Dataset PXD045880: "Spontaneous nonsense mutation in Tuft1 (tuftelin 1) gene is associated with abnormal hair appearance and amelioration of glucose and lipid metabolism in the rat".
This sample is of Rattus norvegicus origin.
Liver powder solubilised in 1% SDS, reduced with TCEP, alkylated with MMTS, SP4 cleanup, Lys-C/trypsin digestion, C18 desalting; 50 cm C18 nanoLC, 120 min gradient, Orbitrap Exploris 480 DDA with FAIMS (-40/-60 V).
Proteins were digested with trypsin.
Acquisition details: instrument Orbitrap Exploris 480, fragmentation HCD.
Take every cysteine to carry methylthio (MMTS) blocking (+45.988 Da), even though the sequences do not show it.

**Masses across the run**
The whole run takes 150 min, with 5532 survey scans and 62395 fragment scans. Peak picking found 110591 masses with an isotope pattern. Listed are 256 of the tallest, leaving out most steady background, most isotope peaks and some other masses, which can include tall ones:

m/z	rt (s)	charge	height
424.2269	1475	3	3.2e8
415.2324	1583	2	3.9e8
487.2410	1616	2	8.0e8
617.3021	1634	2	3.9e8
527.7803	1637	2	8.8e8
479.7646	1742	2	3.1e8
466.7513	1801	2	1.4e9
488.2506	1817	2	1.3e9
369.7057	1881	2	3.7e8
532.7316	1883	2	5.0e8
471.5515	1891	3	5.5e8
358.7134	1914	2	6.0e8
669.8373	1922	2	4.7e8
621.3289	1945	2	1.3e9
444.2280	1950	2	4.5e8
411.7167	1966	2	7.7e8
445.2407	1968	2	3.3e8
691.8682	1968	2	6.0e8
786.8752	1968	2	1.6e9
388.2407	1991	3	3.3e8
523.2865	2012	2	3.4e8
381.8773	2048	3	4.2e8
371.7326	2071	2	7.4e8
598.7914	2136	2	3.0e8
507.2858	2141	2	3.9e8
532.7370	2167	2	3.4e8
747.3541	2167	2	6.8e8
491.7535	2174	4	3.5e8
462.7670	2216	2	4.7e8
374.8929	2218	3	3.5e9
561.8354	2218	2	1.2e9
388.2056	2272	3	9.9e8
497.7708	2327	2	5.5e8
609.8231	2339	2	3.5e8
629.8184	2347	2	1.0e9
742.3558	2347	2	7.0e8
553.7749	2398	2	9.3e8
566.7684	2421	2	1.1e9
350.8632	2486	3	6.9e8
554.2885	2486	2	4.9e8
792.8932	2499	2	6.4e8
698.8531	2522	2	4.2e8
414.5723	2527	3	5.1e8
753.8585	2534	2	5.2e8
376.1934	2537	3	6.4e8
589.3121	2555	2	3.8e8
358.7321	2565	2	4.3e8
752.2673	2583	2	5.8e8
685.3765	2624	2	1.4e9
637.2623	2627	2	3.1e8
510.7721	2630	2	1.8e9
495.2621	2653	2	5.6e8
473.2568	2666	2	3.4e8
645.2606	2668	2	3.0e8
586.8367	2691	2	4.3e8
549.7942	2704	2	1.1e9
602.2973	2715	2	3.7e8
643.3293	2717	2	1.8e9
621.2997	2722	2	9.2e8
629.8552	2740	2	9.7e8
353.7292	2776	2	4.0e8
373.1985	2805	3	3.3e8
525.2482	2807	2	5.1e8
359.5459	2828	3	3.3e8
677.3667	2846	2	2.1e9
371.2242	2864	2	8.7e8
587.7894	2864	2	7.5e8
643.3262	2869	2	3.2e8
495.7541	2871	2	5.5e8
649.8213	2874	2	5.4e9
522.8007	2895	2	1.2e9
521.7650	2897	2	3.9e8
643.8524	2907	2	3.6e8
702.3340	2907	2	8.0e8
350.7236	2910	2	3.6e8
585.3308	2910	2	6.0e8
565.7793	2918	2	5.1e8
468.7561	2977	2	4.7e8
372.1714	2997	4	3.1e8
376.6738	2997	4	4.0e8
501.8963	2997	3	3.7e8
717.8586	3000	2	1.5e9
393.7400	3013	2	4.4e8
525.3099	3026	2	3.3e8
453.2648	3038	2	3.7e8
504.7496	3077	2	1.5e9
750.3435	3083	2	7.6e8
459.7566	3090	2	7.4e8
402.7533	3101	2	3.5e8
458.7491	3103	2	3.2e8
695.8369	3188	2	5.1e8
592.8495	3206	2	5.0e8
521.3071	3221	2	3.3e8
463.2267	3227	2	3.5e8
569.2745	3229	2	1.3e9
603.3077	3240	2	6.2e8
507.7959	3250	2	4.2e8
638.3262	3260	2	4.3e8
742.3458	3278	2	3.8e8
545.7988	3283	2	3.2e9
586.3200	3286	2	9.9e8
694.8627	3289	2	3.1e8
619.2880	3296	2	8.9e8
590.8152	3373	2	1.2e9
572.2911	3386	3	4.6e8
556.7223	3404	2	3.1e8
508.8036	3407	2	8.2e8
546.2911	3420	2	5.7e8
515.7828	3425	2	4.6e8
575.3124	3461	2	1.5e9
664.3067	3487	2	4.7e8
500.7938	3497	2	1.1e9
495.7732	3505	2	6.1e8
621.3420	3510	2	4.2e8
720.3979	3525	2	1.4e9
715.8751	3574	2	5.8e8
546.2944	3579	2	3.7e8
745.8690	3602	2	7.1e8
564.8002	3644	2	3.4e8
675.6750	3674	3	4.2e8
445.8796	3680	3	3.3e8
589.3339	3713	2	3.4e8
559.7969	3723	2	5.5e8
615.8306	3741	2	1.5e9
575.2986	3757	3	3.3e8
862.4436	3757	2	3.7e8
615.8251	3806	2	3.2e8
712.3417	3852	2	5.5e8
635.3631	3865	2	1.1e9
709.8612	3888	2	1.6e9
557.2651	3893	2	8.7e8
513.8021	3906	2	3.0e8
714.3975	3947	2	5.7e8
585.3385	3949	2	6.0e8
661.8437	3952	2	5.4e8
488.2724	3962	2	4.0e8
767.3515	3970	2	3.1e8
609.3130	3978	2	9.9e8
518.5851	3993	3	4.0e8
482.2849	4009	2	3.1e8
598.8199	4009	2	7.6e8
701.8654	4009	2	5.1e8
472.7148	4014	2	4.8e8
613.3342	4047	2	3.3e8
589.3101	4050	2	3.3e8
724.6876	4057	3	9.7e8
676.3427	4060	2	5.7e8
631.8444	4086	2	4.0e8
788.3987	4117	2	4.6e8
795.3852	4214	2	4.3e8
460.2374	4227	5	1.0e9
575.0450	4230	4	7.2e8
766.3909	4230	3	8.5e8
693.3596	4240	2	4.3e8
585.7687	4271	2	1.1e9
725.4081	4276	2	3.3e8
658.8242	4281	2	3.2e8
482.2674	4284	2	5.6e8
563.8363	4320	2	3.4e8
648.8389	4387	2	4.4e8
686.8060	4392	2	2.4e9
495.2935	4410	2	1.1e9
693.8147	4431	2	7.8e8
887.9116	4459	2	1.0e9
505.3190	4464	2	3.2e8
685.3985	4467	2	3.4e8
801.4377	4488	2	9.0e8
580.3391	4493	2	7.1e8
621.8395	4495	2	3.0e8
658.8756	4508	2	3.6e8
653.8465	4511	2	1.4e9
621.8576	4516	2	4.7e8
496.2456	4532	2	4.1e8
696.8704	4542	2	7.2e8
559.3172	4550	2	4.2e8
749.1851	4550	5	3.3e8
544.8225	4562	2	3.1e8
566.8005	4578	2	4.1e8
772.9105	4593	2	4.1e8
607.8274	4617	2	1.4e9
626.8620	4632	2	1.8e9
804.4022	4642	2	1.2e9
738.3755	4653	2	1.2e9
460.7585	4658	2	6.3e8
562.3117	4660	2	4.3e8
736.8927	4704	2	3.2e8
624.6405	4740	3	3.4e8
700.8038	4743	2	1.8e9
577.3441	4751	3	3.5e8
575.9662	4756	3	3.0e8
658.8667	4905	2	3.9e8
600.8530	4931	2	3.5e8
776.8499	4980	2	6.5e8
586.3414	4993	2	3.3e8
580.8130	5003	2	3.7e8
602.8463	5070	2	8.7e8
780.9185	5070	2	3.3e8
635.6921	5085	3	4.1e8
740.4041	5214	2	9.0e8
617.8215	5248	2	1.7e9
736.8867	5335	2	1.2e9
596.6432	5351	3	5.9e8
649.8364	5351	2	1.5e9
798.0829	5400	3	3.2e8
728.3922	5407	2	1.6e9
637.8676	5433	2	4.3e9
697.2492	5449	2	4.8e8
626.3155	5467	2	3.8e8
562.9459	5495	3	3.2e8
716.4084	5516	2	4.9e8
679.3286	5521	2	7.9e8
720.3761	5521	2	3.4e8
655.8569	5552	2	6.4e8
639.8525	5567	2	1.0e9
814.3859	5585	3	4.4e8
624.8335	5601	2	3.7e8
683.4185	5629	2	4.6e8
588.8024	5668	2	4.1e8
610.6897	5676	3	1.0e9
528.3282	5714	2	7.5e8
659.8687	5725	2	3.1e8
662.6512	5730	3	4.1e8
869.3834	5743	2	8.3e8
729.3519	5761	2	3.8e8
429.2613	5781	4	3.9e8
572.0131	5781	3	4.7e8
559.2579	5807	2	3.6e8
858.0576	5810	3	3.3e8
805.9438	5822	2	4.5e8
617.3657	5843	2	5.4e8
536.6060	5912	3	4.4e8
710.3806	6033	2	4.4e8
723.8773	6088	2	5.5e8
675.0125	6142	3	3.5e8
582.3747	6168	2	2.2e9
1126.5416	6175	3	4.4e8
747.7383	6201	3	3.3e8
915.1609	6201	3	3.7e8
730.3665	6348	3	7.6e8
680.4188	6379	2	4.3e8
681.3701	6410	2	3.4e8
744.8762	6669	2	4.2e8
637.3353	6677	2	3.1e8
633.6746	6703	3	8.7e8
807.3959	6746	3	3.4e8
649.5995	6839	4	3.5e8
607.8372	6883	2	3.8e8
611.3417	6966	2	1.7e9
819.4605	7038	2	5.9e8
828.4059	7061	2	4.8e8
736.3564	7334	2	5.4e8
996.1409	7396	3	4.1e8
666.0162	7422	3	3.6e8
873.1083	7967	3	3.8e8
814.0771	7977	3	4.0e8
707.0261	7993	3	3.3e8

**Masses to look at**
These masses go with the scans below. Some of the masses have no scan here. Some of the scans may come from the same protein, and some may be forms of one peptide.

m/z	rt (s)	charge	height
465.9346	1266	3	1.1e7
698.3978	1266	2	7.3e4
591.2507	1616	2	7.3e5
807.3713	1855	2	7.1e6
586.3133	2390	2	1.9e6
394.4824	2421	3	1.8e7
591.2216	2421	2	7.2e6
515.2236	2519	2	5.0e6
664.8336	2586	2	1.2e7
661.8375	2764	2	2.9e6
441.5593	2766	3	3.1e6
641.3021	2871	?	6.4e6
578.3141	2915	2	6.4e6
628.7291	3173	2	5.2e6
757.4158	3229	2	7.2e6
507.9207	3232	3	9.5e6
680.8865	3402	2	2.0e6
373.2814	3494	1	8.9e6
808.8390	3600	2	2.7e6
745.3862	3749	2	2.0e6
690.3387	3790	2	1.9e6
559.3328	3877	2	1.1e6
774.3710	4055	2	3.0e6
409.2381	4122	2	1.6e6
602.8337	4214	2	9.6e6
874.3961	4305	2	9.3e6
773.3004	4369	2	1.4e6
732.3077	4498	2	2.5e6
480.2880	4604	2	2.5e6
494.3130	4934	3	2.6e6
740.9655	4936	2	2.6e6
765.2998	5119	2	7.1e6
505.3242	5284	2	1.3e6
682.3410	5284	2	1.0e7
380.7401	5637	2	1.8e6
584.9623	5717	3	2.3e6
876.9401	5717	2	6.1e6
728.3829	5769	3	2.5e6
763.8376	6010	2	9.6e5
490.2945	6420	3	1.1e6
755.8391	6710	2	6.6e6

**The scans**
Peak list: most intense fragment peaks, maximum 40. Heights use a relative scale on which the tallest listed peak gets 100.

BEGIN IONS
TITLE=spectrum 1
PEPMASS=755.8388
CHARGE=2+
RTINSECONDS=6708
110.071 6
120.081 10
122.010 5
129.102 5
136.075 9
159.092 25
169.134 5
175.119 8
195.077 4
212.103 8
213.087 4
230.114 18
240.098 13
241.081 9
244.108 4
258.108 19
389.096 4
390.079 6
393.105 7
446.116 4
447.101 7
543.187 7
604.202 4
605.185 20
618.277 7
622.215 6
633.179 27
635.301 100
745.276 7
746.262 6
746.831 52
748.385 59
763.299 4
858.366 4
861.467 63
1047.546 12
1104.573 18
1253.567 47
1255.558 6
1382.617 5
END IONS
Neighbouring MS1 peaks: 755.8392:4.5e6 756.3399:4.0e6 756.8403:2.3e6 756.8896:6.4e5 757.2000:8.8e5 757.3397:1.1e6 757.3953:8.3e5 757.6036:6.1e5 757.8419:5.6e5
Ranked matches:
1. QECGWLLPTMMR: 99%
Source protein: Liver carboxylesterase B-1 (Q63010)
What each peak is:
635.301: y(5)
861.467: y(7)
748.385: y(6)
746.831: parent-H2O 2+
1253.567: y(10)
633.179: b(5)-NH3
159.092: imm. W
258.108: b(2)
1104.573: y(9)
230.114: a(2)
240.098: b(2)-H2O
1047.546: y(8)
241.081: b(2)-NH3
175.119: y(1)
393.105: internal CGW
447.101: b(4)-NH3
618.277: y(5)-NH3
745.276: b(6)-H2O
746.262: b(6)-NH3
390.079: b(3)-NH3
1382.617: y(11)
763.299: b(6)
858.366: b(7)-H2O
446.116: b(4)-H2O
244.108: internal GW
389.096: b(3)-H2O

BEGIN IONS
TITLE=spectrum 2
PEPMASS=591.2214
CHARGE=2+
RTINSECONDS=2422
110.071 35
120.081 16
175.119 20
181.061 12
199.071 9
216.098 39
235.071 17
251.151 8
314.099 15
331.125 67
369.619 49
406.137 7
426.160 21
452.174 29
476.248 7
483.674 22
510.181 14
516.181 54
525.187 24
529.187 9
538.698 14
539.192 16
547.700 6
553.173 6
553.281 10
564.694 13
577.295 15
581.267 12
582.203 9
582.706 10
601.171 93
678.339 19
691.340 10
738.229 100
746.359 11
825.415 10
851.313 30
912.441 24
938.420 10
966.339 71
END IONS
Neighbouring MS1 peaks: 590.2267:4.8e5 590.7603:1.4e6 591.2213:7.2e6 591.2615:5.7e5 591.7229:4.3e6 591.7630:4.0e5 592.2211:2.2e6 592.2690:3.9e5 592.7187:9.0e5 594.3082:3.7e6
Ranked matches:
1. SQDLHCGACR: 99%
Source protein: Canopy 2 homolog (Zebrafish) (Cnpy2, A0A8I6APW9)
What each peak is:
738.229: y(6)
601.171: y(5)
966.339: y(8)
331.125: b(3)
369.619: y(6) 2+
216.098: b(2)
110.071: imm. H
851.313: y(7)
452.174: y(4)
483.674: y(8) 2+
426.160: y(7) 2+
175.119: y(1)
539.192: y(9)-NH3 2+
314.099: b(3)-NH3
538.698: y(9)-H2O 2+
581.267: b(5)
582.706: parent-NH3 2+
199.071: b(2)-NH3
251.151: internal LH
547.700: y(9) 2+

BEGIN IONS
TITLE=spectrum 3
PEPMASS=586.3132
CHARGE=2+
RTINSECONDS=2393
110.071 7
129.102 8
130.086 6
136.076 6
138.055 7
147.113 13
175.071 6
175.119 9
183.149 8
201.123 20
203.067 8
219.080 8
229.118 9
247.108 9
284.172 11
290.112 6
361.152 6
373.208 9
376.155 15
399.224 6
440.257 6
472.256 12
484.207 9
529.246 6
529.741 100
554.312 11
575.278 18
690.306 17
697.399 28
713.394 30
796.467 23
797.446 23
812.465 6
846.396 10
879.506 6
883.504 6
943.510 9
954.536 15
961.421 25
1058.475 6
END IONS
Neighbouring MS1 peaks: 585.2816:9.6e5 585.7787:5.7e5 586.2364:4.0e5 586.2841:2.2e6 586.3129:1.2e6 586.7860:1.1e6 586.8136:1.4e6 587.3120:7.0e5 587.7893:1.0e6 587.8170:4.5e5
Ranked matches:
1. DLM[+15.9949]VSQVVHK: 99%
Source protein: Serine protease inhibitor A3N (Serpina3n, P09006)
What each peak is:
697.399: y(6)
796.467: y(7)
201.123: a(2)
376.155: b(3)
147.113: y(1)
472.256: y(8) 2+
284.172: y(2)
554.312: parent-CH4SO 2+
943.510: y(8)
229.118: b(2)
129.102: y(1)-H2O
110.071: imm. H
440.257: y(8)-CH4SO 2+
879.506: y(8)-CH4SO
130.086: y(1)-NH3

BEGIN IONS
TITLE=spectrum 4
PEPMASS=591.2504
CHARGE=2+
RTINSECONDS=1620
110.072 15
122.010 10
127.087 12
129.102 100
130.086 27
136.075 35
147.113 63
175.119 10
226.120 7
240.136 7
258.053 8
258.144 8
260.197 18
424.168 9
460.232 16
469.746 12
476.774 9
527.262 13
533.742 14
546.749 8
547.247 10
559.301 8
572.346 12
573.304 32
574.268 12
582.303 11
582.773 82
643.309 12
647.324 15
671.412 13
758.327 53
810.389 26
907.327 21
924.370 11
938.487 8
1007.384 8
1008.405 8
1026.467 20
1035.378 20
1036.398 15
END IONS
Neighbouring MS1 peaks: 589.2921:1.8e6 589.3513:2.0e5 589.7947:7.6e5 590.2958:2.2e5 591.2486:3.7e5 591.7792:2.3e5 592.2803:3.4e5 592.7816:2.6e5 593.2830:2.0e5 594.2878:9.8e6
Ranked matches:
1. DRIEEDCQK: 98%
Source protein: Myeloid differentiation primary response protein MyD88 (Myd88, Q6Y1S1)
What each peak is:
129.102: y(1)-H2O
147.113: y(1)
758.327: b(6)
130.086: y(1)-NH3
907.327: b(7)
1035.378: b(8)
533.742: y(8) 2+
643.309: b(5)
424.168: y(3)
258.144: y(2)-NH3

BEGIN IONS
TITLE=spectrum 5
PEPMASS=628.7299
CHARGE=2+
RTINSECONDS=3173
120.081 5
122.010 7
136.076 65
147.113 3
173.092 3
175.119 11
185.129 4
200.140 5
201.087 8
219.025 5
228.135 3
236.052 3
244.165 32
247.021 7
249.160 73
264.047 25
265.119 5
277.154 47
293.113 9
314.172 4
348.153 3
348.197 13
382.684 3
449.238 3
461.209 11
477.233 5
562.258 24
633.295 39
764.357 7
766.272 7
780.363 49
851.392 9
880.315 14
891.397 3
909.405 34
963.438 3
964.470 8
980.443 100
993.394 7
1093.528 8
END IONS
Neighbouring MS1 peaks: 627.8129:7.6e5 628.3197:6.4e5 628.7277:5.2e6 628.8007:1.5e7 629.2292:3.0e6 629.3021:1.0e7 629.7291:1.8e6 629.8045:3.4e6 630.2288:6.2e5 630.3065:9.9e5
Ranked matches:
1. CNINCEEDPK: 99%
Source protein: Alpha-N-acetylgalactosaminidase (Naga, Q66H12)
What each peak is:
244.165: y(2)
264.047: b(2)
880.315: y(7)
766.272: y(6)
122.010: a(1)
993.394: y(8)
247.021: b(2)-NH3
147.113: y(1)
236.052: a(2)
Likely co-fragmented peptide: YLAEFATGNDR (2+), giving y(1) 175.119, b(2) 277.154, y(4) 461.209, b(4) 477.233, y(5) 562.258, y(6) 633.295, y(7) 780.363, y(8) 909.405, y(9) 980.443, y(10) 1093.528

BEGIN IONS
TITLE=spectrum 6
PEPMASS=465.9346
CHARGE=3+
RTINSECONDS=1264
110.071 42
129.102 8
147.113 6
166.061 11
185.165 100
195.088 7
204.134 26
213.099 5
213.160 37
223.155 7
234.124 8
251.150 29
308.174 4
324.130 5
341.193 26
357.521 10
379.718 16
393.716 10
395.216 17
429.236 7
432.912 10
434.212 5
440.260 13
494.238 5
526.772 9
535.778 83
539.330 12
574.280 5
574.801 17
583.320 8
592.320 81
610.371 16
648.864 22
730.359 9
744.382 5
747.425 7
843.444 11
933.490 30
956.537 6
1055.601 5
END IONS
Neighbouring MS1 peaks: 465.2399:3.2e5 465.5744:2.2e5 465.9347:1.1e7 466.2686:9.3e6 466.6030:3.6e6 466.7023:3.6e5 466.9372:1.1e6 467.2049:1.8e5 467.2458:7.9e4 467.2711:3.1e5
Ranked matches:
1. VILHGEHAVVHGK: 99%
Source protein: Mevalonate kinase (Mvk, P17256)
What each peak is:
185.165: a(2)
535.778: y(10) 2+
592.320: y(11) 2+
110.071: imm. H
213.160: b(2)
933.490: y(9)
251.150: internal LH
204.134: y(2)
341.193: y(3)
648.864: y(12) 2+
395.216: y(11) 3+
610.371: y(6)
440.260: y(4)
539.330: y(5)
357.521: y(10) 3+
432.912: y(12) 3+
393.716: b(7) 2+
526.772: y(10)-H2O 2+
129.102: y(1)-H2O
583.320: y(11)-H2O 2+
747.425: y(7)
223.155: internal LH-CO
195.088: internal HG
429.236: b(8) 2+
956.537: b(9)
147.113: y(1)
324.130: internal HGE
1055.601: b(10)
308.174: internal LHG

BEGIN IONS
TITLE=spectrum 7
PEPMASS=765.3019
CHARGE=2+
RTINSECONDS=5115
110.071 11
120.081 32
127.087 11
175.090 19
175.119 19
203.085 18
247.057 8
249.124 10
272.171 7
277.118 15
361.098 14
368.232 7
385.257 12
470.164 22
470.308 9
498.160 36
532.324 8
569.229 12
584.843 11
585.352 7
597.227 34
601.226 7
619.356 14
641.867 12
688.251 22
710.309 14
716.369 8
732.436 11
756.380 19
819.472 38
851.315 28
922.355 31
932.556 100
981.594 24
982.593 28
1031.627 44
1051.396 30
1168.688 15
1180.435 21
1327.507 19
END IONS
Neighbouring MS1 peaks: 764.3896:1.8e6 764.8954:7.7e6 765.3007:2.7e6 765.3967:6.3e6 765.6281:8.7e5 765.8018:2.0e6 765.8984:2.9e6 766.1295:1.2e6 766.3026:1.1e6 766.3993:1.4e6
Ranked matches:
1. AMFEEAYSNYCR: 99%
Source protein: Atypical kinase COQ8A, mitochondrial (Coq8a, Q5BJQ0)
What each peak is:
120.081: imm. F
922.355: y(7)
1051.396: y(8)
851.315: y(6)
688.251: y(5)
1180.435: y(9)
1327.507: y(10)
175.090: a(2)
175.119: y(1)
203.085: b(2)
601.226: y(4)

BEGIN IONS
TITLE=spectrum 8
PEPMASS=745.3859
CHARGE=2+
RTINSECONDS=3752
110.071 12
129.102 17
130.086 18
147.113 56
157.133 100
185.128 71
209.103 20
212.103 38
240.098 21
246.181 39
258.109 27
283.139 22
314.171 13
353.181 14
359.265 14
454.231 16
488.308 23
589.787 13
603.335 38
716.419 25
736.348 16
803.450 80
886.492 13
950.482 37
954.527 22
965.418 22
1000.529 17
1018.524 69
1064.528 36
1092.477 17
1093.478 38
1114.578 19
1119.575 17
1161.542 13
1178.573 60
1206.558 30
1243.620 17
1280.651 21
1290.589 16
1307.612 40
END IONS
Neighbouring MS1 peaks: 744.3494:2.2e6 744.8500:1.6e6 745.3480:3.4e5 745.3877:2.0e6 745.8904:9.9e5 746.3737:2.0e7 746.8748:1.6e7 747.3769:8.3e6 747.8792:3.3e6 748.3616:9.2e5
Ranked matches:
1. EQLTPSQLM[+15.9949]GLEK: 90%
Source protein: Transcription factor A, mitochondrial (Tfam, Q91ZW1)
What each peak is:
1018.524: y(9)
147.113: y(1)
258.109: b(2)
954.527: y(9)-CH4SO
240.098: b(2)-H2O
130.086: y(1)-NH3
129.102: y(1)-H2O
1000.529: y(9)-H2O
1119.575: y(10)
454.231: b(4)-H2O
353.181: b(3)-H2O
Likely co-fragmented peptide: ALENNM[+15.9949]SLDEIVK (2+), giving b(2) 185.128, y(2) 246.181, b(3) 314.171, y(3) 359.265, y(4) 488.308, y(5) 603.335, y(6) 716.419, y(7) 803.450, y(8) 950.482, y(9) 1064.528, y(10) 1178.573, y(11) 1307.612

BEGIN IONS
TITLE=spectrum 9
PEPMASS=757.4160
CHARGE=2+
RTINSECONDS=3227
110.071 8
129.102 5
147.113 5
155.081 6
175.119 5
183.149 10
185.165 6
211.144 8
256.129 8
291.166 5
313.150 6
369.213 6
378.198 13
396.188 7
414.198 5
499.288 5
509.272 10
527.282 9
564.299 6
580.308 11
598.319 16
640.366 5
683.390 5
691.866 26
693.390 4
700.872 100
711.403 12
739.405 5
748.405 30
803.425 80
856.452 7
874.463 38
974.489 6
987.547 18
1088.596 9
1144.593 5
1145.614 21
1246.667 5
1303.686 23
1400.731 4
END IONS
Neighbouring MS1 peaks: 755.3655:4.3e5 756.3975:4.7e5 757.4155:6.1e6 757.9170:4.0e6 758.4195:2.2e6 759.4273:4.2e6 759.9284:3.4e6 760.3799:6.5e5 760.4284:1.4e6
Ranked matches:
1. IPGTGTLAPAASVSGSK: 99%
Source protein: Reticulon-2 (Rtn2, Q6WN19)
What each peak is:
700.872: y(16) 2+
803.425: y(9)
874.463: y(10)
748.405: parent-H2O 2+
691.866: y(16)-H2O 2+
1303.686: y(15)
1145.614: y(13)
987.547: y(11)
378.198: y(4)
711.403: b(8)
509.272: b(6)-H2O
183.149: a(2)
1088.596: y(12)
527.282: b(6)
211.144: b(2)
256.129: internal PGT
856.452: y(10)-H2O
369.213: b(4)
564.299: y(6)
313.150: internal PGTG
155.081: internal PG
147.113: y(1)
414.198: internal PGTGT
291.166: y(3)
1246.667: y(14)
499.288: a(6)
129.102: y(1)-H2O
640.366: b(7)
1400.731: y(16)
693.390: b(8)-H2O

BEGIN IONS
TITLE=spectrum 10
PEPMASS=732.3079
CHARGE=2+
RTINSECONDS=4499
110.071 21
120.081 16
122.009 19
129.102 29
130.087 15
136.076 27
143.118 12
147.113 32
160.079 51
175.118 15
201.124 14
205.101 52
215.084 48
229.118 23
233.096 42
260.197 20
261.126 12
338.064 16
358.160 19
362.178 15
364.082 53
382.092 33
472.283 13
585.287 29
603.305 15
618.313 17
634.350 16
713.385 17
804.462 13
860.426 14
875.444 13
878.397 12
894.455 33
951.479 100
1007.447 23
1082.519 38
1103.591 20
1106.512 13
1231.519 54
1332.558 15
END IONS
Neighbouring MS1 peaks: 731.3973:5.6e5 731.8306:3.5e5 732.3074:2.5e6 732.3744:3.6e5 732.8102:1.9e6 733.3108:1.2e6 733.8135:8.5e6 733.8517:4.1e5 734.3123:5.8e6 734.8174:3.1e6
Ranked matches:
1. MTCMGYPGTTLDK: 98%
Source protein: Alpha-N-acetylgalactosaminidase (Naga, Q66H12)
What each peak is:
951.479: y(9)
1231.519: y(11)
364.082: b(3)-H2O
205.101: a(2)
215.084: b(2)-H2O
233.096: b(2)
1082.519: y(10)
894.455: y(8)
382.092: b(3)
147.113: y(1)
585.287: internal PGTTLD
129.102: y(1)-H2O
136.076: imm. Y
229.118: internal LD
713.385: y(7)-H2O
338.064: internal CMG
1332.558: y(12)
130.087: y(1)-NH3
201.124: internal LD-CO

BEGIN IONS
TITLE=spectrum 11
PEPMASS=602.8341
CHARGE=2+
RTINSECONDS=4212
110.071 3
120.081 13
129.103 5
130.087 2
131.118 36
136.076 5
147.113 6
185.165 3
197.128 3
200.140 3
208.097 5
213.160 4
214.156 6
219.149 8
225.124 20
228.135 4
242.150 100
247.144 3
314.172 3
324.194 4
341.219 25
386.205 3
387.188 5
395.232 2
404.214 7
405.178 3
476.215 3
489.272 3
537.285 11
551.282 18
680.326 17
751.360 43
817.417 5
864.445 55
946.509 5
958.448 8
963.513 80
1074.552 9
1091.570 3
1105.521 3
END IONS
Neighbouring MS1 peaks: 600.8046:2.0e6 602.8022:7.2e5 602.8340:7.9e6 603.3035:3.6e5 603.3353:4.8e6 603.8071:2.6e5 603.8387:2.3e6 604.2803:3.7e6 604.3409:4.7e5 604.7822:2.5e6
Ranked matches:
1. LQVLAEFQEK: 99%
Source protein: Serine protease inhibitor A3N (Serpina3n, P09006) (or a close relative)
What each peak is:
242.150: b(2)
963.513: y(8)
864.445: y(7)
751.360: y(6)
341.219: b(3)
225.124: b(2)-NH3
551.282: y(4)
680.326: y(5)
120.081: imm. F
537.285: y(9)-H2O 2+
1074.552: y(9)-NH3
404.214: y(3)
214.156: a(2)
147.113: y(1)
387.188: y(3)-NH3
129.103: y(1)-H2O
228.135: internal QV
213.160: internal VL
324.194: b(3)-NH3
1091.570: y(9)
405.178: internal EFQ
314.172: internal LAE
476.215: internal AEFQ
200.140: internal QV-CO
386.205: y(3)-H2O
185.165: internal VL-CO
130.087: y(1)-NH3

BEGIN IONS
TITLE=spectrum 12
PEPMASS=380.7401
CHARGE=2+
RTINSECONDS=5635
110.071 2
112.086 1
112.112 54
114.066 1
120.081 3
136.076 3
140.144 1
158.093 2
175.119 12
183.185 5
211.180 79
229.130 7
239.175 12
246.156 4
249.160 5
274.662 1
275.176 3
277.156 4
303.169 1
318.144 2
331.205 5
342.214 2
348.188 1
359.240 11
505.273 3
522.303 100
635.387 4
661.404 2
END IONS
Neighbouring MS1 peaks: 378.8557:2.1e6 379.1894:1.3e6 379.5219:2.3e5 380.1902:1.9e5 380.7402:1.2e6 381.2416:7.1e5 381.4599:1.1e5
Ranked matches:
1. VSSKIAR: 80%
Source protein: Origin recognition complex subunit 3 (Orc3, A0A0G2K0G7), if the peptide is right
What each peak is:
175.119: y(1)
359.240: y(3)
229.130: y(2)-NH3
249.160: b(5)-H2O 2+
331.205: y(6) 2+
246.156: y(2)
661.404: y(6)
158.093: y(1)-NH3
342.214: y(3)-NH3
112.086: imm. R-NH3

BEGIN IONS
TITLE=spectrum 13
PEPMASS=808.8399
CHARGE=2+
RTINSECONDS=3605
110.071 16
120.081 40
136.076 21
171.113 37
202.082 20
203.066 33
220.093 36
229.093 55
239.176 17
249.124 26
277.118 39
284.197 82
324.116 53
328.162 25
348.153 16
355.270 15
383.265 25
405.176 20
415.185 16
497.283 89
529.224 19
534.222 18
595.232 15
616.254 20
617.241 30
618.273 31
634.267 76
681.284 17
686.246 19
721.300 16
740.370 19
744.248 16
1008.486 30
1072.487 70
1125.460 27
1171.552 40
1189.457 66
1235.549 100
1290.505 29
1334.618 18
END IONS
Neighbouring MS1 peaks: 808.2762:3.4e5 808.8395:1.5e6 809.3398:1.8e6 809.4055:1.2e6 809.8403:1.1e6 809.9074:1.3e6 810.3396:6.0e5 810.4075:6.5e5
Ranked matches:
1. FEAGEFQSSPSTENS: 99%
Source protein: Cytochrome c oxidase assembly factor 6 (Coa6, A0ABK0LE58)
What each peak is:
634.267: y(6)
120.081: imm. F
277.118: b(2)
220.093: y(2)
203.066: y(2)-NH3
617.241: y(6)-NH3
249.124: a(2)
616.254: y(6)-H2O
405.176: b(4)
202.082: y(2)-H2O
529.224: internal PSTEN
534.222: b(5)
681.284: b(6)
721.300: y(7)
348.153: b(3)
Likely co-fragmented peptide: VALVYGQM[+15.9949]NEPPGAR (2+), giving b(2) 171.113, b(3) 284.197, b(4) 383.265, y(5) 497.283, y(7) 740.370, y(10) 1072.487, y(11) 1235.549, y(12) 1334.618

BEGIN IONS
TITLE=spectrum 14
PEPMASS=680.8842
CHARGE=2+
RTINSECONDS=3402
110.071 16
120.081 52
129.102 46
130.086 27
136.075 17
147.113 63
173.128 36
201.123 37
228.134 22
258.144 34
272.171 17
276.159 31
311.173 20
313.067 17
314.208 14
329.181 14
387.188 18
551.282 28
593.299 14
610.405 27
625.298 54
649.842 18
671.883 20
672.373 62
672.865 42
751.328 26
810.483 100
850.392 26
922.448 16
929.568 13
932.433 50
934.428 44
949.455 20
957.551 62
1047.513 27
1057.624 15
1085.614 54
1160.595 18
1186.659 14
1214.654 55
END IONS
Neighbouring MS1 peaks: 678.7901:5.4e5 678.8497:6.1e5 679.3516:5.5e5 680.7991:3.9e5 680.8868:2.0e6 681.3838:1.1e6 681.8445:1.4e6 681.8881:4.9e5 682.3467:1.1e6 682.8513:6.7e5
Ranked matches:
1. RLQVLAEFQEK: 99%
Source protein: Serine protease inhibitor A3N (Serpina3n, P09006)
What each peak is:
810.483: b(7)
147.113: y(1)
957.551: b(8)
672.373: parent-NH3 2+
1214.654: b(10)
1085.614: b(9)
120.081: imm. F
129.102: y(1)-H2O
258.144: y(2)-H2O
276.159: y(2)
551.282: y(4)
610.405: b(5)
130.086: y(1)-NH3
228.134: internal QV
671.883: parent-H2O 2+
387.188: y(3)-NH3
1186.659: a(10)

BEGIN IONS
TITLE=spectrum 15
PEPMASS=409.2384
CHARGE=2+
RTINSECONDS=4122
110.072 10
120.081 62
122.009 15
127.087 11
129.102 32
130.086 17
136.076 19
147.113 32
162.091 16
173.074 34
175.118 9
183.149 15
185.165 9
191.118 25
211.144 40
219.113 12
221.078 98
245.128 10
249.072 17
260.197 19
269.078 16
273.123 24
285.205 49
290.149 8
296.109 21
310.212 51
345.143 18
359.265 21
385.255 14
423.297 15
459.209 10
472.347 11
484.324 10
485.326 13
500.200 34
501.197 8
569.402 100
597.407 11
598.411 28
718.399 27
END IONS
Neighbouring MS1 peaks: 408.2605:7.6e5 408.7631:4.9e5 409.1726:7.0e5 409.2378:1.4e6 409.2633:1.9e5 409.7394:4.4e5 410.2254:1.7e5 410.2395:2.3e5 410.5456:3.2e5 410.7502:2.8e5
Ranked matches:
1. VCPLVIK: 99%
Source protein: Protein MON2 homolog (Mon2, D3ZCG3)
What each peak is:
569.402: y(5)
221.078: a(2)
310.212: internal PLV
285.205: y(5) 2+
211.144: internal PL
129.102: y(1)-H2O
147.113: y(1)
718.399: y(6)
359.265: y(3)
260.197: y(2)
130.086: y(1)-NH3
249.072: b(2)
423.297: internal PLVI
183.149: internal PL-CO
472.347: y(4)
459.209: b(4)

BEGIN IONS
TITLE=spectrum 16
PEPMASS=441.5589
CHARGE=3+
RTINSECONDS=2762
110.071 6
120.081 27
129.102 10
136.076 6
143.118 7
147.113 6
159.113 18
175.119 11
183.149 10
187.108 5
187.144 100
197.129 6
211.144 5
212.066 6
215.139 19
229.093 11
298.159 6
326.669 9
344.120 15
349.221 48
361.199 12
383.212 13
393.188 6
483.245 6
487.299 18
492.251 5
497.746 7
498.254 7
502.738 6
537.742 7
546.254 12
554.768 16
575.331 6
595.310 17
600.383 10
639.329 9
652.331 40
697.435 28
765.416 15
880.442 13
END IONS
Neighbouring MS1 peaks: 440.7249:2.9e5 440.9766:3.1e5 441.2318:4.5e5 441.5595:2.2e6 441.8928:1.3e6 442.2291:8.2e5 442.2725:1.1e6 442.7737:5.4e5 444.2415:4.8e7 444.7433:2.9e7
Ranked matches:
1. TLNNDLGPHWR: 99%
Source protein: Atypical kinase COQ8A, mitochondrial (Coq8a, Q5BJQ0)
What each peak is:
187.144: a(2)
652.331: y(5)
215.139: b(2)
595.310: y(4)
554.768: y(9) 2+
765.416: y(6)
344.120: internal NND
383.212: y(6) 2+
880.442: y(7)
546.254: y(9)-NH3 2+
361.199: y(2)
175.119: y(1)
229.093: internal NN
326.669: y(5) 2+
498.254: y(3)
497.746: y(8) 2+
110.071: imm. H
197.129: b(2)-H2O
298.159: y(4) 2+

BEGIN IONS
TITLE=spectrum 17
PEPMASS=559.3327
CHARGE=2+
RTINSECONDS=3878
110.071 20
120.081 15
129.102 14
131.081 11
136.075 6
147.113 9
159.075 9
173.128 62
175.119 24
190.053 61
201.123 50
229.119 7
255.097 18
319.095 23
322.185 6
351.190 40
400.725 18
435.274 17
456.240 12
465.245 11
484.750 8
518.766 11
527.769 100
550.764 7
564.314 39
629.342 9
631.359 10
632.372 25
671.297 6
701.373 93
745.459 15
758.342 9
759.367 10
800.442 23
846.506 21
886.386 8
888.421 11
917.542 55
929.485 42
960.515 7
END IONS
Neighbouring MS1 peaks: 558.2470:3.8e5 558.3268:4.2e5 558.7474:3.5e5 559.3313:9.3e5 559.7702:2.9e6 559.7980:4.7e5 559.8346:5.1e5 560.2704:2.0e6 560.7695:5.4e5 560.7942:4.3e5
Ranked matches:
1. TVATLSVLGTR: 99%
Source protein: Protein unc-45 homolog A (Unc45a, Q32PZ3)
What each peak is:
173.128: a(2)
917.542: y(9)
201.123: b(2)
632.372: y(6)
175.119: y(1)
846.506: y(8)
745.459: y(7)

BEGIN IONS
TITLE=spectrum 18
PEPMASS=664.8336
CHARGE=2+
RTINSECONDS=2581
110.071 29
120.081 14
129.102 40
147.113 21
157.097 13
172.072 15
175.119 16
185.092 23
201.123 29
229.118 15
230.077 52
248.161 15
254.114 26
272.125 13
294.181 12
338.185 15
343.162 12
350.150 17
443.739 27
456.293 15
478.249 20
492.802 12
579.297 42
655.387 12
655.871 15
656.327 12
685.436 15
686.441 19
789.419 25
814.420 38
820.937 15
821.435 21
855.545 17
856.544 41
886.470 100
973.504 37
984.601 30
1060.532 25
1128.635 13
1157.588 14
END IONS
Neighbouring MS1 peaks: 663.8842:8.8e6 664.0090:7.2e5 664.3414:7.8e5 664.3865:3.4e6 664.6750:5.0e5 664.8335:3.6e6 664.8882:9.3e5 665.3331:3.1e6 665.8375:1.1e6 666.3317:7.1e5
Ranked matches:
1. GNPSSPPVVDTMK: 99%
Source protein: Liver carboxylesterase B-1 (Q63010)
What each peak is:
886.470: y(8)
579.297: y(11) 2+
129.102: y(1)-H2O
973.504: y(9)
443.739: y(8) 2+
254.114: internal PSS-H2O
789.419: y(7)
1060.532: y(10)
147.113: y(1)
478.249: y(9)-H2O 2+
172.072: b(2)
1157.588: y(11)
272.125: internal PSS
294.181: internal PPV

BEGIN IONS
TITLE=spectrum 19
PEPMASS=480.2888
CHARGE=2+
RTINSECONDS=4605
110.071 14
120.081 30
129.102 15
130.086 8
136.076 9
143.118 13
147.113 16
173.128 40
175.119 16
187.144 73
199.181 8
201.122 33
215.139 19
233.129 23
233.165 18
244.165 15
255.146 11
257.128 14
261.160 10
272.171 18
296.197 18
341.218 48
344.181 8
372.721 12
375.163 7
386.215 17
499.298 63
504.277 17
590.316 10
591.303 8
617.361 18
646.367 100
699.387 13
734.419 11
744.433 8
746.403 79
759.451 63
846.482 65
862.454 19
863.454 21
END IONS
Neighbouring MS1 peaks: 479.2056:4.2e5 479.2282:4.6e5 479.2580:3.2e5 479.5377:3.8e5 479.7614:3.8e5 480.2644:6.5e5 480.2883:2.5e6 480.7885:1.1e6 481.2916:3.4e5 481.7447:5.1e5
Ranked matches:
1. LSLFLNPR: 99%
Source protein: Myeloid differentiation primary response protein MyD88 (Myd88, Q6Y1S1)
What each peak is:
646.367: y(5)
846.482: y(7)
499.298: y(4)
759.451: y(6)
173.128: a(2)
201.122: b(2)
120.081: imm. F
272.171: y(2)
296.197: b(3)-H2O
233.165: internal LF-CO
386.215: y(3)
175.119: y(1)
255.146: y(2)-NH3
261.160: internal LF

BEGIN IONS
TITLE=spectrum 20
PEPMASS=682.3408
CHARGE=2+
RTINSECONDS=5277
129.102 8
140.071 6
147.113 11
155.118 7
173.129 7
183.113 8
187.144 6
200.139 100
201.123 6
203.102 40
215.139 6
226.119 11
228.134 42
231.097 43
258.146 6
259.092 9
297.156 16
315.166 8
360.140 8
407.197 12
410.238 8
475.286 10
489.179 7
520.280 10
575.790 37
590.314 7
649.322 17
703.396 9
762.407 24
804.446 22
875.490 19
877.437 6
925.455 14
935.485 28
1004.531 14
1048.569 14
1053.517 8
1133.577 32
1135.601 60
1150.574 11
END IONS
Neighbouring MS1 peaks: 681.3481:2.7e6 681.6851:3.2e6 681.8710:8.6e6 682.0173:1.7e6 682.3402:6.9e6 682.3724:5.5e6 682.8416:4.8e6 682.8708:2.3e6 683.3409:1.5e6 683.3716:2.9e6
Ranked matches:
1. TEEELLEIMEK: 50%
2. TEEEILEIMEK: 50%
The sequence fits with Ile and with Leu.
Source protein: Liver carboxylesterase B-1 (Q63010)
What each peak is, taking the likeliest candidate:
231.097: b(2)
203.102: a(2)
1133.577: y(9)
762.407: y(6)
875.490: y(7)
649.322: y(5)
1004.531: y(8)
407.197: y(3)
147.113: y(1)
520.280: y(4)
129.102: y(1)-H2O
360.140: b(3)
489.179: b(4)
258.146: y(2)-H2O
Likely co-fragmented peptide: NISLMTLDSLQK (2+), giving b(2) 228.134, b(3) 315.166, y(4) 475.286, y(5) 590.314, y(6) 703.396, y(7) 804.446, y(8) 935.485, y(9) 1048.569, y(10) 1135.601

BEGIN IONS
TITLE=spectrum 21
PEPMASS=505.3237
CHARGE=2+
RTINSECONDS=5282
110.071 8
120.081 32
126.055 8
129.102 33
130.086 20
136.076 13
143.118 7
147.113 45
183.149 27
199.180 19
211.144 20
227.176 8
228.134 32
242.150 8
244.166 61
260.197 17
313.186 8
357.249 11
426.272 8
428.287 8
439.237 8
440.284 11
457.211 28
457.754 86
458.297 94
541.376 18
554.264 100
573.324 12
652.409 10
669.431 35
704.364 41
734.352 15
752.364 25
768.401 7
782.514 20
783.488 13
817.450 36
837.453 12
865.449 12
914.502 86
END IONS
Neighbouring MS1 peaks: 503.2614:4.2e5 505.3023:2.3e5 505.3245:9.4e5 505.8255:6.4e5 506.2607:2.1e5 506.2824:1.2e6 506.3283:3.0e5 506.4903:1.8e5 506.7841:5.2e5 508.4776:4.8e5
Ranked matches:
1. GGLLQLALPK: 99%
Source protein: Ubiquitin carboxyl-terminal hydrolase 19 (Usp19, Q6J1Y9)
What each peak is:
244.166: y(2)
147.113: y(1)
669.431: y(6)
129.102: y(1)-H2O
228.134: b(3)
782.514: y(7)
130.086: y(1)-NH3
541.376: y(5)
357.249: y(3)
652.409: y(6)-NH3
426.272: internal LQLA
428.287: y(4)
313.186: internal QLA

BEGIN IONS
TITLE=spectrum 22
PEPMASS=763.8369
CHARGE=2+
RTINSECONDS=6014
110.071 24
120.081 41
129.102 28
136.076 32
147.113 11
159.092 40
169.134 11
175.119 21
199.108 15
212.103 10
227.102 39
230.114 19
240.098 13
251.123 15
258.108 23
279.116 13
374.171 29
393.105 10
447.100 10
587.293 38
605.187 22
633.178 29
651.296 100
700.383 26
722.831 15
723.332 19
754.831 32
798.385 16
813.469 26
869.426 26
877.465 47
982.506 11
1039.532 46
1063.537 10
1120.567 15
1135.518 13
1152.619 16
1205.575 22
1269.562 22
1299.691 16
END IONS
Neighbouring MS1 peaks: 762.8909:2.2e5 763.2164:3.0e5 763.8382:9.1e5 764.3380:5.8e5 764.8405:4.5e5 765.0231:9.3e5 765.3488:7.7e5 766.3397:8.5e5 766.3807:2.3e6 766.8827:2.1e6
Against scan 1, this peptide measures about 16.00 Da heavier. Shared peaks include that scan's b(2) and y(1). Moved by the same mass: that scan's y(5) to 651.296, y(7) to 877.465, y(8) to 1063.537, y(9) to 1120.567, y(10) to 1269.562.
Ranked matches:
1. QECGWLLPTM[+15.9949]MR: 50%
2. QECGWLLPTMM[+15.9949]R: 45%
The fragments leave the site open.
Source protein: Liver carboxylesterase B-1 (Q63010)
What each peak is, taking the likeliest candidate:
651.296: y(5)
877.465: y(7)
159.092: imm. W
754.831: parent-H2O 2+
633.178: b(5)-NH3
700.383: y(6)-CH4SO
813.469: y(7)-CH4SO
258.108: b(2)
1269.562: y(10)
175.119: y(1)
230.114: a(2)
1120.567: y(9)
240.098: b(2)-H2O
447.100: b(4)-NH3
393.105: internal CGW
1063.537: y(8)

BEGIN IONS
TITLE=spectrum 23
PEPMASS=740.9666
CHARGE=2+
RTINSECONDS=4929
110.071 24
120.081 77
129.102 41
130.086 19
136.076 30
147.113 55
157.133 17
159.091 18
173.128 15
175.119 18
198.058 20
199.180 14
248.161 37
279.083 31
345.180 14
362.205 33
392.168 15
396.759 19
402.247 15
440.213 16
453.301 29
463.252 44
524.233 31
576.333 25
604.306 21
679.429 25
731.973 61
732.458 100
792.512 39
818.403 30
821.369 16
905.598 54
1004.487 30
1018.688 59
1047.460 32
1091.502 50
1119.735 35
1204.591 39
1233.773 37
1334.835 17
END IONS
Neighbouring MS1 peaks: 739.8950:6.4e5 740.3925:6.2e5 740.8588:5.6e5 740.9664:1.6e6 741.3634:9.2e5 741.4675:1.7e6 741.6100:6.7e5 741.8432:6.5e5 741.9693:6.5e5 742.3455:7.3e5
Ranked matches:
1. RLPALQILLTNTK: 99%
Source protein: Mevalonate kinase (Mvk, P17256)
What each peak is:
732.458: parent-NH3 2+
731.973: parent-H2O 2+
1018.688: b(9)
147.113: y(1)
905.598: b(8)
463.252: y(4)
129.102: y(1)-H2O
792.512: b(7)
248.161: y(2)
1233.773: b(11)
1119.735: b(10)
362.205: y(3)
453.301: b(8) 2+
576.333: y(5)
679.429: b(6)
130.086: y(1)-NH3
396.759: b(7) 2+
1334.835: b(12)
345.180: y(3)-NH3

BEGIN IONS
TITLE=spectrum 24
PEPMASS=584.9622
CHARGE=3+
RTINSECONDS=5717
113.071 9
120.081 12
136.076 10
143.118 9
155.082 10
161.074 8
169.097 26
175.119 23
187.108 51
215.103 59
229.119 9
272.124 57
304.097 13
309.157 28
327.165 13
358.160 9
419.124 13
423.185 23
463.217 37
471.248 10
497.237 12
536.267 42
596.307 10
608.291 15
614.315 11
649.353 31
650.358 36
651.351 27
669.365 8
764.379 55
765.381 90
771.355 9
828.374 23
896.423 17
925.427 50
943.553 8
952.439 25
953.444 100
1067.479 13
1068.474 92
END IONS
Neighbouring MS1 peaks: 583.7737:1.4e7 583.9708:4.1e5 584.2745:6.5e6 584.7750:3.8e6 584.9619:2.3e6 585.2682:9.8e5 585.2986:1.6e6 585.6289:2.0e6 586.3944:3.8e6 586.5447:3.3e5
Ranked matches:
1. EANSIVITPGYGLCAAK: 90%
Source protein: proton-translocating NAD(P)(+) transhydrogenase (Nnt, A0A8I6A0P0)
What each peak is:
925.427: y(9)
463.217: y(9) 2+
828.374: y(8)
608.291: y(6)
497.237: b(5)-H2O
614.315: b(6)
596.307: b(6)-H2O
136.076: imm. Y
771.355: y(7)
Likely co-fragmented peptide: VDGMDILCVR (2+), giving y(1) 175.119, b(2) 215.103, b(3) 272.124, y(3) 423.185, y(4) 536.267, y(5) 649.353, y(6) 764.379, y(8) 952.439

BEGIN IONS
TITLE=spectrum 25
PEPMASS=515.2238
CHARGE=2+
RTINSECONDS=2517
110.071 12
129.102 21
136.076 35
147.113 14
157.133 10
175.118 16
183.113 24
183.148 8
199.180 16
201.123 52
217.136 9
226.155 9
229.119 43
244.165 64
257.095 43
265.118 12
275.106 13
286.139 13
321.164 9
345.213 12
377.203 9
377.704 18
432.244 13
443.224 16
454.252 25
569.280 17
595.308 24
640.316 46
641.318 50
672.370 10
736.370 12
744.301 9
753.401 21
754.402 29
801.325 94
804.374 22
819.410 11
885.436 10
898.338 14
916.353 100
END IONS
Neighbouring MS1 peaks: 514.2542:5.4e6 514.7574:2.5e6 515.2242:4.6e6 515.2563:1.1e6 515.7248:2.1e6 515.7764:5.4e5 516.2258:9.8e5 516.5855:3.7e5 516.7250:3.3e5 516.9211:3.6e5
Ranked matches:
1. LDGCYSTPK: 99%
Source protein: Alpha-N-acetylgalactosaminidase (Naga, Q66H12)
What each peak is:
916.353: y(8)
801.325: y(7)
244.165: y(2)
201.123: a(2)
229.119: b(2)
136.076: imm. Y
595.308: y(5)
129.102: y(1)-H2O
898.338: y(8)-H2O
147.113: y(1)
432.244: y(4)
286.139: b(3)
345.213: y(3)
744.301: y(6)
226.155: y(2)-H2O

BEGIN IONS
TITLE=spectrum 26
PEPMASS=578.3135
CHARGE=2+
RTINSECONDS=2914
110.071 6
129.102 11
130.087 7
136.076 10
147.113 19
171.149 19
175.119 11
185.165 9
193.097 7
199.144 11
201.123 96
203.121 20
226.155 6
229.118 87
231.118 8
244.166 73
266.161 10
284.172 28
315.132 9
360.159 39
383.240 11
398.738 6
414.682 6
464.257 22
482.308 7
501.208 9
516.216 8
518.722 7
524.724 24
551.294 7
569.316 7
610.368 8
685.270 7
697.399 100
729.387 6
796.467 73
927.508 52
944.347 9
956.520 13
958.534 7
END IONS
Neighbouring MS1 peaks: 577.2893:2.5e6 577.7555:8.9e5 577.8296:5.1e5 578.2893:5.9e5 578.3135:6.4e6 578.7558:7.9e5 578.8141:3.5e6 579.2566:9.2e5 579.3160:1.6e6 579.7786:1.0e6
Relative to scan 3, the neutral mass is about 16.00 Da lighter. Shared peaks include scan 3's b(2), y(1), y(2), y(6) and y(7). Moved by the same mass, divided by the ion's charge: scan 3's b(3) to 360.159, y(8) to 927.508, y(8) 2+ to 464.257.
Ranked matches:
1. DLMVSQVVHK: 99%
Source protein: Serine protease inhibitor A3N (Serpina3n, P09006)
What each peak is:
697.399: y(6)
201.123: a(2)
229.118: b(2)
796.467: y(7)
927.508: y(8)
360.159: b(3)
284.172: y(2)
464.257: y(8) 2+
203.121: internal MV-CO
147.113: y(1)
171.149: internal VV-CO
383.240: y(3)
199.144: internal VV
129.102: y(1)-H2O
266.161: y(2)-H2O
231.118: internal MV
610.368: y(5)
482.308: y(4)
130.087: y(1)-NH3
398.738: y(7) 2+
110.071: imm. H

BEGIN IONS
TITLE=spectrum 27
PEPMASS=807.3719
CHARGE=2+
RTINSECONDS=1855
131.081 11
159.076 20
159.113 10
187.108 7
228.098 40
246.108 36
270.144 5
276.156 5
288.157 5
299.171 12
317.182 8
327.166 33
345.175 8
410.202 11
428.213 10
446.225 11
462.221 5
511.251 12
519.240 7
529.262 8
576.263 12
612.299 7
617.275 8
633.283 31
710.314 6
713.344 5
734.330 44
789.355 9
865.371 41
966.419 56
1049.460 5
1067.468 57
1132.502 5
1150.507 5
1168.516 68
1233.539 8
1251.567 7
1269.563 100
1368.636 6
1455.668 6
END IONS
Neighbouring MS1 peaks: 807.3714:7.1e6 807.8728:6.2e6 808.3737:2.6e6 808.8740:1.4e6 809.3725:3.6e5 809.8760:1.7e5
Ranked matches:
1. SASVTTTTMTGGGGEEK: 99%
Source protein: Aminoacyl tRNA synthetase complex-interacting multifunctional protein 1 (Aimp1, Q4G079)
What each peak is:
1269.563: y(13)
1168.516: y(12)
1067.468: y(11)
966.419: y(10)
734.330: y(8)
865.371: y(9)
228.098: b(3)-H2O
246.108: b(3)
327.166: b(4)-H2O
633.283: y(7)
159.076: b(2)
576.263: y(6)
131.081: a(2)
446.225: b(5)
159.113: internal SV-CO
428.213: b(5)-H2O
345.175: b(4)
317.182: a(4)
529.262: b(6)-H2O
187.108: internal SV
519.240: y(5)
1368.636: y(14)
1455.668: y(15)
270.144: internal SVT-H2O
462.221: y(4)
288.157: internal SVT
1049.460: y(11)-H2O
276.156: y(2)
1150.507: y(12)-H2O

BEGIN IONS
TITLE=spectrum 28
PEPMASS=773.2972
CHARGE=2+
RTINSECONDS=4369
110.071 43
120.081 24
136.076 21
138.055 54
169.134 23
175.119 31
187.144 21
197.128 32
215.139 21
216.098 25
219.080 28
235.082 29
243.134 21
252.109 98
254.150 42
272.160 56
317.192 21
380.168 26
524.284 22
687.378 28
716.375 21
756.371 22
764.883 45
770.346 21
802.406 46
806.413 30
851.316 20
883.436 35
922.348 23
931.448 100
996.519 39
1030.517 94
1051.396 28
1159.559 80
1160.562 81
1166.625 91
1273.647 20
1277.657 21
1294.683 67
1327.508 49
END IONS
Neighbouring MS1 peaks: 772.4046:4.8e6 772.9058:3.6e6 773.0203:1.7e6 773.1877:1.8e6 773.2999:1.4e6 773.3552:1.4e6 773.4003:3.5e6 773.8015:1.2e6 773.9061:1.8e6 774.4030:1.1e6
Against scan 7, this peptide measures about 15.99 Da heavier. Recurring here: that scan's y(1), y(6), y(7), y(8) and y(10). Shifted by that mass: that scan's b(2) to 219.080.
Ranked matches:
1. AM[+15.9949]FEEAYSNYCR: 90%
Source protein: Atypical kinase COQ8A, mitochondrial (Coq8a, Q5BJQ0)
What each peak is:
1327.508: y(10)
175.119: y(1)
219.080: b(2)
1051.396: y(8)
120.081: imm. F
922.348: y(7)
136.076: imm. Y
851.316: y(6)
Likely co-fragmented peptide: NHQGLLLMDTTFR (2+), giving b(2) 252.109, b(3) 380.168, y(4) 524.284, y(6) 770.346, y(7) 883.436, y(8) 996.519, y(10) 1166.625, y(11) 1294.683

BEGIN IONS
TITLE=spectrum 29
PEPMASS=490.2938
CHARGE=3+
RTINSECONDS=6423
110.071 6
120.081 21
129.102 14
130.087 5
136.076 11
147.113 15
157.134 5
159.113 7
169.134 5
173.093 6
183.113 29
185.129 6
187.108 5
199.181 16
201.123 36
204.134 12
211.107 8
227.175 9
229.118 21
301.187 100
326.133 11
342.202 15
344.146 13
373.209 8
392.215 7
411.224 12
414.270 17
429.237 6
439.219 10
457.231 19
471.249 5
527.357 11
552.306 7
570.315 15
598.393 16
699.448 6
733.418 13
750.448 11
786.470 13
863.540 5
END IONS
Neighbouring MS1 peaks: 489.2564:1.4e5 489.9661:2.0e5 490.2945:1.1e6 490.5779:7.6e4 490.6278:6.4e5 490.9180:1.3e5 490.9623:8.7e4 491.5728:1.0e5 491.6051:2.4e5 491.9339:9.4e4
Ranked matches:
1. EVDILISTALIPGK: 99%
Source protein: proton-translocating NAD(P)(+) transhydrogenase (Nnt, A0A8I6A0P0)
What each peak is:
301.187: y(3)
201.123: a(2)
229.118: b(2)
457.231: b(4)
414.270: y(4)
199.181: internal IL-CO
598.393: y(6)
570.315: b(5)
147.113: y(1)
342.202: internal DIL
129.102: y(1)-H2O
786.470: y(8)
344.146: b(3)
204.134: y(2)
326.133: b(3)-H2O
527.357: y(5)
439.219: b(4)-H2O
227.175: internal IL
211.107: b(2)-H2O
373.209: internal ISTA
552.306: b(5)-H2O
185.129: internal AL
699.448: y(7)
173.093: internal TA
429.237: a(4)
130.087: y(1)-NH3
187.108: y(2)-NH3
157.134: internal AL-CO

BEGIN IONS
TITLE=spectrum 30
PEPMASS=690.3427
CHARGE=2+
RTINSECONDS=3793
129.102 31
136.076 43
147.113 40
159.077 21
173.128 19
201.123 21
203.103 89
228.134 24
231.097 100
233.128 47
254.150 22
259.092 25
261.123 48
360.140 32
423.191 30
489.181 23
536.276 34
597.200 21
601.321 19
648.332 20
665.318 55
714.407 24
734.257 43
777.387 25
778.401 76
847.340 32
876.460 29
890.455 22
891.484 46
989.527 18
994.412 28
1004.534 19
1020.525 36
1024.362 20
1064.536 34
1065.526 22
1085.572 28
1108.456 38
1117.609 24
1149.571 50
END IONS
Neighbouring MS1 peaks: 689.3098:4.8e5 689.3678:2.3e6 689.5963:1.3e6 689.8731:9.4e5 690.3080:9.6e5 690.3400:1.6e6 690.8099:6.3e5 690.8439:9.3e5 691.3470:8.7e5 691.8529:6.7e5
Ranked matches:
1. TEEELLEIM[+15.9949]EK: 45%
2. TEEEILEIM[+15.9949]EK: 45%
The sequence fits with Ile and with Leu.
Source protein: Liver carboxylesterase B-1 (Q63010)
What each peak is, taking the likeliest candidate:
231.097: b(2)
203.103: a(2)
778.401: y(6)
665.318: y(5)
1149.571: y(9)
891.484: y(7)
147.113: y(1)
1020.525: y(8)
536.276: y(4)
360.140: b(3)
129.102: y(1)-H2O
423.191: y(3)
1085.572: y(9)-CH4SO
259.092: internal EE
714.407: y(6)-CH4SO
489.181: b(4)
601.321: y(5)-CH4SO

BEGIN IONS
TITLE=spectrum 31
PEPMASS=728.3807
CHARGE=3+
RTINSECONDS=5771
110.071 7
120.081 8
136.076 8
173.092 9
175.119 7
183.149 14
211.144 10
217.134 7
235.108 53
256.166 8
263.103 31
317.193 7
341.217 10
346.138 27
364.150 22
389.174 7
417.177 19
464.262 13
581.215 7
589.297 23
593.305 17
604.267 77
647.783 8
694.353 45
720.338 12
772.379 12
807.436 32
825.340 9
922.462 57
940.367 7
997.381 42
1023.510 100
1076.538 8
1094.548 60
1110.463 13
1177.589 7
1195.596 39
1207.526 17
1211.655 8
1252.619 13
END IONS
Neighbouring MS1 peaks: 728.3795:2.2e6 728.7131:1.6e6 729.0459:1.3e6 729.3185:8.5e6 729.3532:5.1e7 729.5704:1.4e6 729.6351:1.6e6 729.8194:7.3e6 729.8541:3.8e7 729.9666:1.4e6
Ranked matches:
1. AALLEAAPGHPSGFVVLASCAR: 60%
Source protein: Sedoheptulokinase (Shpk, A6HGI8), if the peptide is right
What each peak is:
1252.619: y(12)
772.379: y(15) 2+
120.081: imm. F
256.166: b(3)
175.119: y(1)
110.071: imm. H
Likely co-fragmented peptide: YSPLGDMLCEAGR (2+), giving y(5) 581.215, y(7) 825.340, y(8) 940.367, y(11) 1207.526

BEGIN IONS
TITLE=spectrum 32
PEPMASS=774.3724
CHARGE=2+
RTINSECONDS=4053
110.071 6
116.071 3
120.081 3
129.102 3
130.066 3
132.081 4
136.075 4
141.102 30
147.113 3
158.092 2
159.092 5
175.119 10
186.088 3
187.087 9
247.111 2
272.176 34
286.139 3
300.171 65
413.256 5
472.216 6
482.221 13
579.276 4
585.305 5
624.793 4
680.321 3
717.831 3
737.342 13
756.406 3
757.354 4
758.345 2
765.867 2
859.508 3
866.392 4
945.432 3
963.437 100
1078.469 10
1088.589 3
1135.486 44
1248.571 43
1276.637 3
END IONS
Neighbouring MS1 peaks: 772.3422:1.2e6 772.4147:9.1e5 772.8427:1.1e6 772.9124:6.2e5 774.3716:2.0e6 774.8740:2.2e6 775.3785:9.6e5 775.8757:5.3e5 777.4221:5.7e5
Ranked matches:
1. LWLGDPEGTSTTDR: 99%
Source protein: Peroxisomal targeting signal 1 receptor (Pex5, Q2M2R8)
What each peak is:
963.437: y(9)
300.171: b(2)
1135.486: y(11)
1248.571: y(12)
272.176: a(2)
482.221: y(9) 2+
737.342: y(7)
175.119: y(1)
1078.469: y(10)
472.216: internal WLGD
585.305: b(5)
159.092: imm. W
413.256: b(3)
624.793: y(12) 2+
866.392: y(8)
579.276: y(5)
286.139: internal LGD
945.432: y(9)-H2O
680.321: y(6)
717.831: y(13) 2+
765.867: parent-NH3 2+
158.092: y(1)-NH3

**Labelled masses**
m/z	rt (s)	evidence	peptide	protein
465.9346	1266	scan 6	VILHGEHAVVHGK	Mvk
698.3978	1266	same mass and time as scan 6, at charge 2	VILHGEHAVVHGK	Mvk
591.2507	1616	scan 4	DRIEEDCQK	Myd88
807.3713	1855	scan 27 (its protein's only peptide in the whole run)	SASVTTTTMTGGGGEEK	Aimp1 (rests on one peptide)
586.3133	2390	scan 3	DLM[+15.9949]VSQVVHK	Serpina3n
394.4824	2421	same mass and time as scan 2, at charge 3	SQDLHCGACR	Cnpy2
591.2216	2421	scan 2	SQDLHCGACR	Cnpy2
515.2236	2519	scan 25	LDGCYSTPK	Naga
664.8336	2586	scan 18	GNPSSPPVVDTMK	Liver carboxylesterase B-1 (Q63010)
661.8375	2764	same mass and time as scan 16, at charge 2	TLNNDLGPHWR	Coq8a
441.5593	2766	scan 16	TLNNDLGPHWR	Coq8a
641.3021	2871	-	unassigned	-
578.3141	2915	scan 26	DLMVSQVVHK	Serpina3n
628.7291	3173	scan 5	CNINCEEDPK	Naga
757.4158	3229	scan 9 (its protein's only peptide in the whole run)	IPGTGTLAPAASVSGSK	Rtn2 (rests on one peptide)
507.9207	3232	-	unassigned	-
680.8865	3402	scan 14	RLQVLAEFQEK	Serpina3n
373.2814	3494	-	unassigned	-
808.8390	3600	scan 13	FEAGEFQSSPSTENS	Coa6
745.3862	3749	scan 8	EQLTPSQLM[+15.9949]GLEK	Tfam
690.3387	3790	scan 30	TEEELLEIM[+15.9949]EK (I or L uncertain)	Liver carboxylesterase B-1 (Q63010)
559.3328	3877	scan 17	TVATLSVLGTR	Unc45a
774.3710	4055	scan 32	LWLGDPEGTSTTDR	Pex5
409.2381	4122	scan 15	VCPLVIK	Mon2
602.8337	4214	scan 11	LQVLAEFQEK	Serpina3n (or a close relative)
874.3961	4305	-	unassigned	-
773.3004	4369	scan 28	AM[+15.9949]FEEAYSNYCR	Coq8a
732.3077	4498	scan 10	MTCMGYPGTTLDK	Naga
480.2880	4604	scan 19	LSLFLNPR	Myd88
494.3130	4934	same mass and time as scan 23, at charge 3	RLPALQILLTNTK	Mvk
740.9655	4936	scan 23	RLPALQILLTNTK	Mvk
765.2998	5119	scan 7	AMFEEAYSNYCR	Coq8a
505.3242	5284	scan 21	GGLLQLALPK	Usp19
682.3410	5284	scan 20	TEEELLEIMEK (I or L uncertain)	Liver carboxylesterase B-1 (Q63010)
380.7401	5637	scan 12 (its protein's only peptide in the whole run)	VSSKIAR (uncertain)	Orc3, if the peptide is right (rests on one peptide)
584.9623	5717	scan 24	EANSIVITPGYGLCAAK	Nnt
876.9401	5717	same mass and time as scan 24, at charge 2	EANSIVITPGYGLCAAK	Nnt
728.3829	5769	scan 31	AALLEAAPGHPSGFVVLASCAR (uncertain)	Shpk, if the peptide is right
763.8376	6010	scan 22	QECGWLLPTM[+15.9949]MR (site uncertain)	Liver carboxylesterase B-1 (Q63010)
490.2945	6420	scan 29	EVDILISTALIPGK	Nnt
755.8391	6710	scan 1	QECGWLLPTMMR	Liver carboxylesterase B-1 (Q63010)

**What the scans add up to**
- Scans 1, 18, 20, 22 and 30: 3 peptides of Liver carboxylesterase B-1 (Q63010). These scans cover residues 18-30, 289-299 and 352-363 of its 561 residues.
- Scans 3, 11, 14 and 26: 3 peptides of Serine protease inhibitor A3N (Serpina3n, P09006). These scans cover residues 144-154 and 349-358 of its 418 residues. 1 of the peptides could also come from a close relative.
- Scans 4 and 19: 2 peptides of Myeloid differentiation primary response protein MyD88 (Myd88, Q6Y1S1). These scans cover residues 33-40 and 107-115 of its 296 residues.
- Scans 5, 10 and 25: 3 peptides of Alpha-N-acetylgalactosaminidase (Naga, Q66H12). These scans cover residues 38-47, 125-137 and 155-163 of its 415 residues.
- Scans 6 and 23: 2 peptides of Mevalonate kinase (Mvk, P17256). These scans cover residues 14-26 and 226-238 of its 395 residues.
- Scans 7, 16 and 28: 2 peptides of Atypical kinase COQ8A, mitochondrial (Coq8a, Q5BJQ0). These scans cover residues 316-326 and 632-643 of its 649 residues.
- Scans 24 and 29: 2 peptides of proton-translocating NAD(P)(+) transhydrogenase (Nnt, A0A8I6A0P0). These scans cover residues 365-378 and 978-994 of its 1141 residues.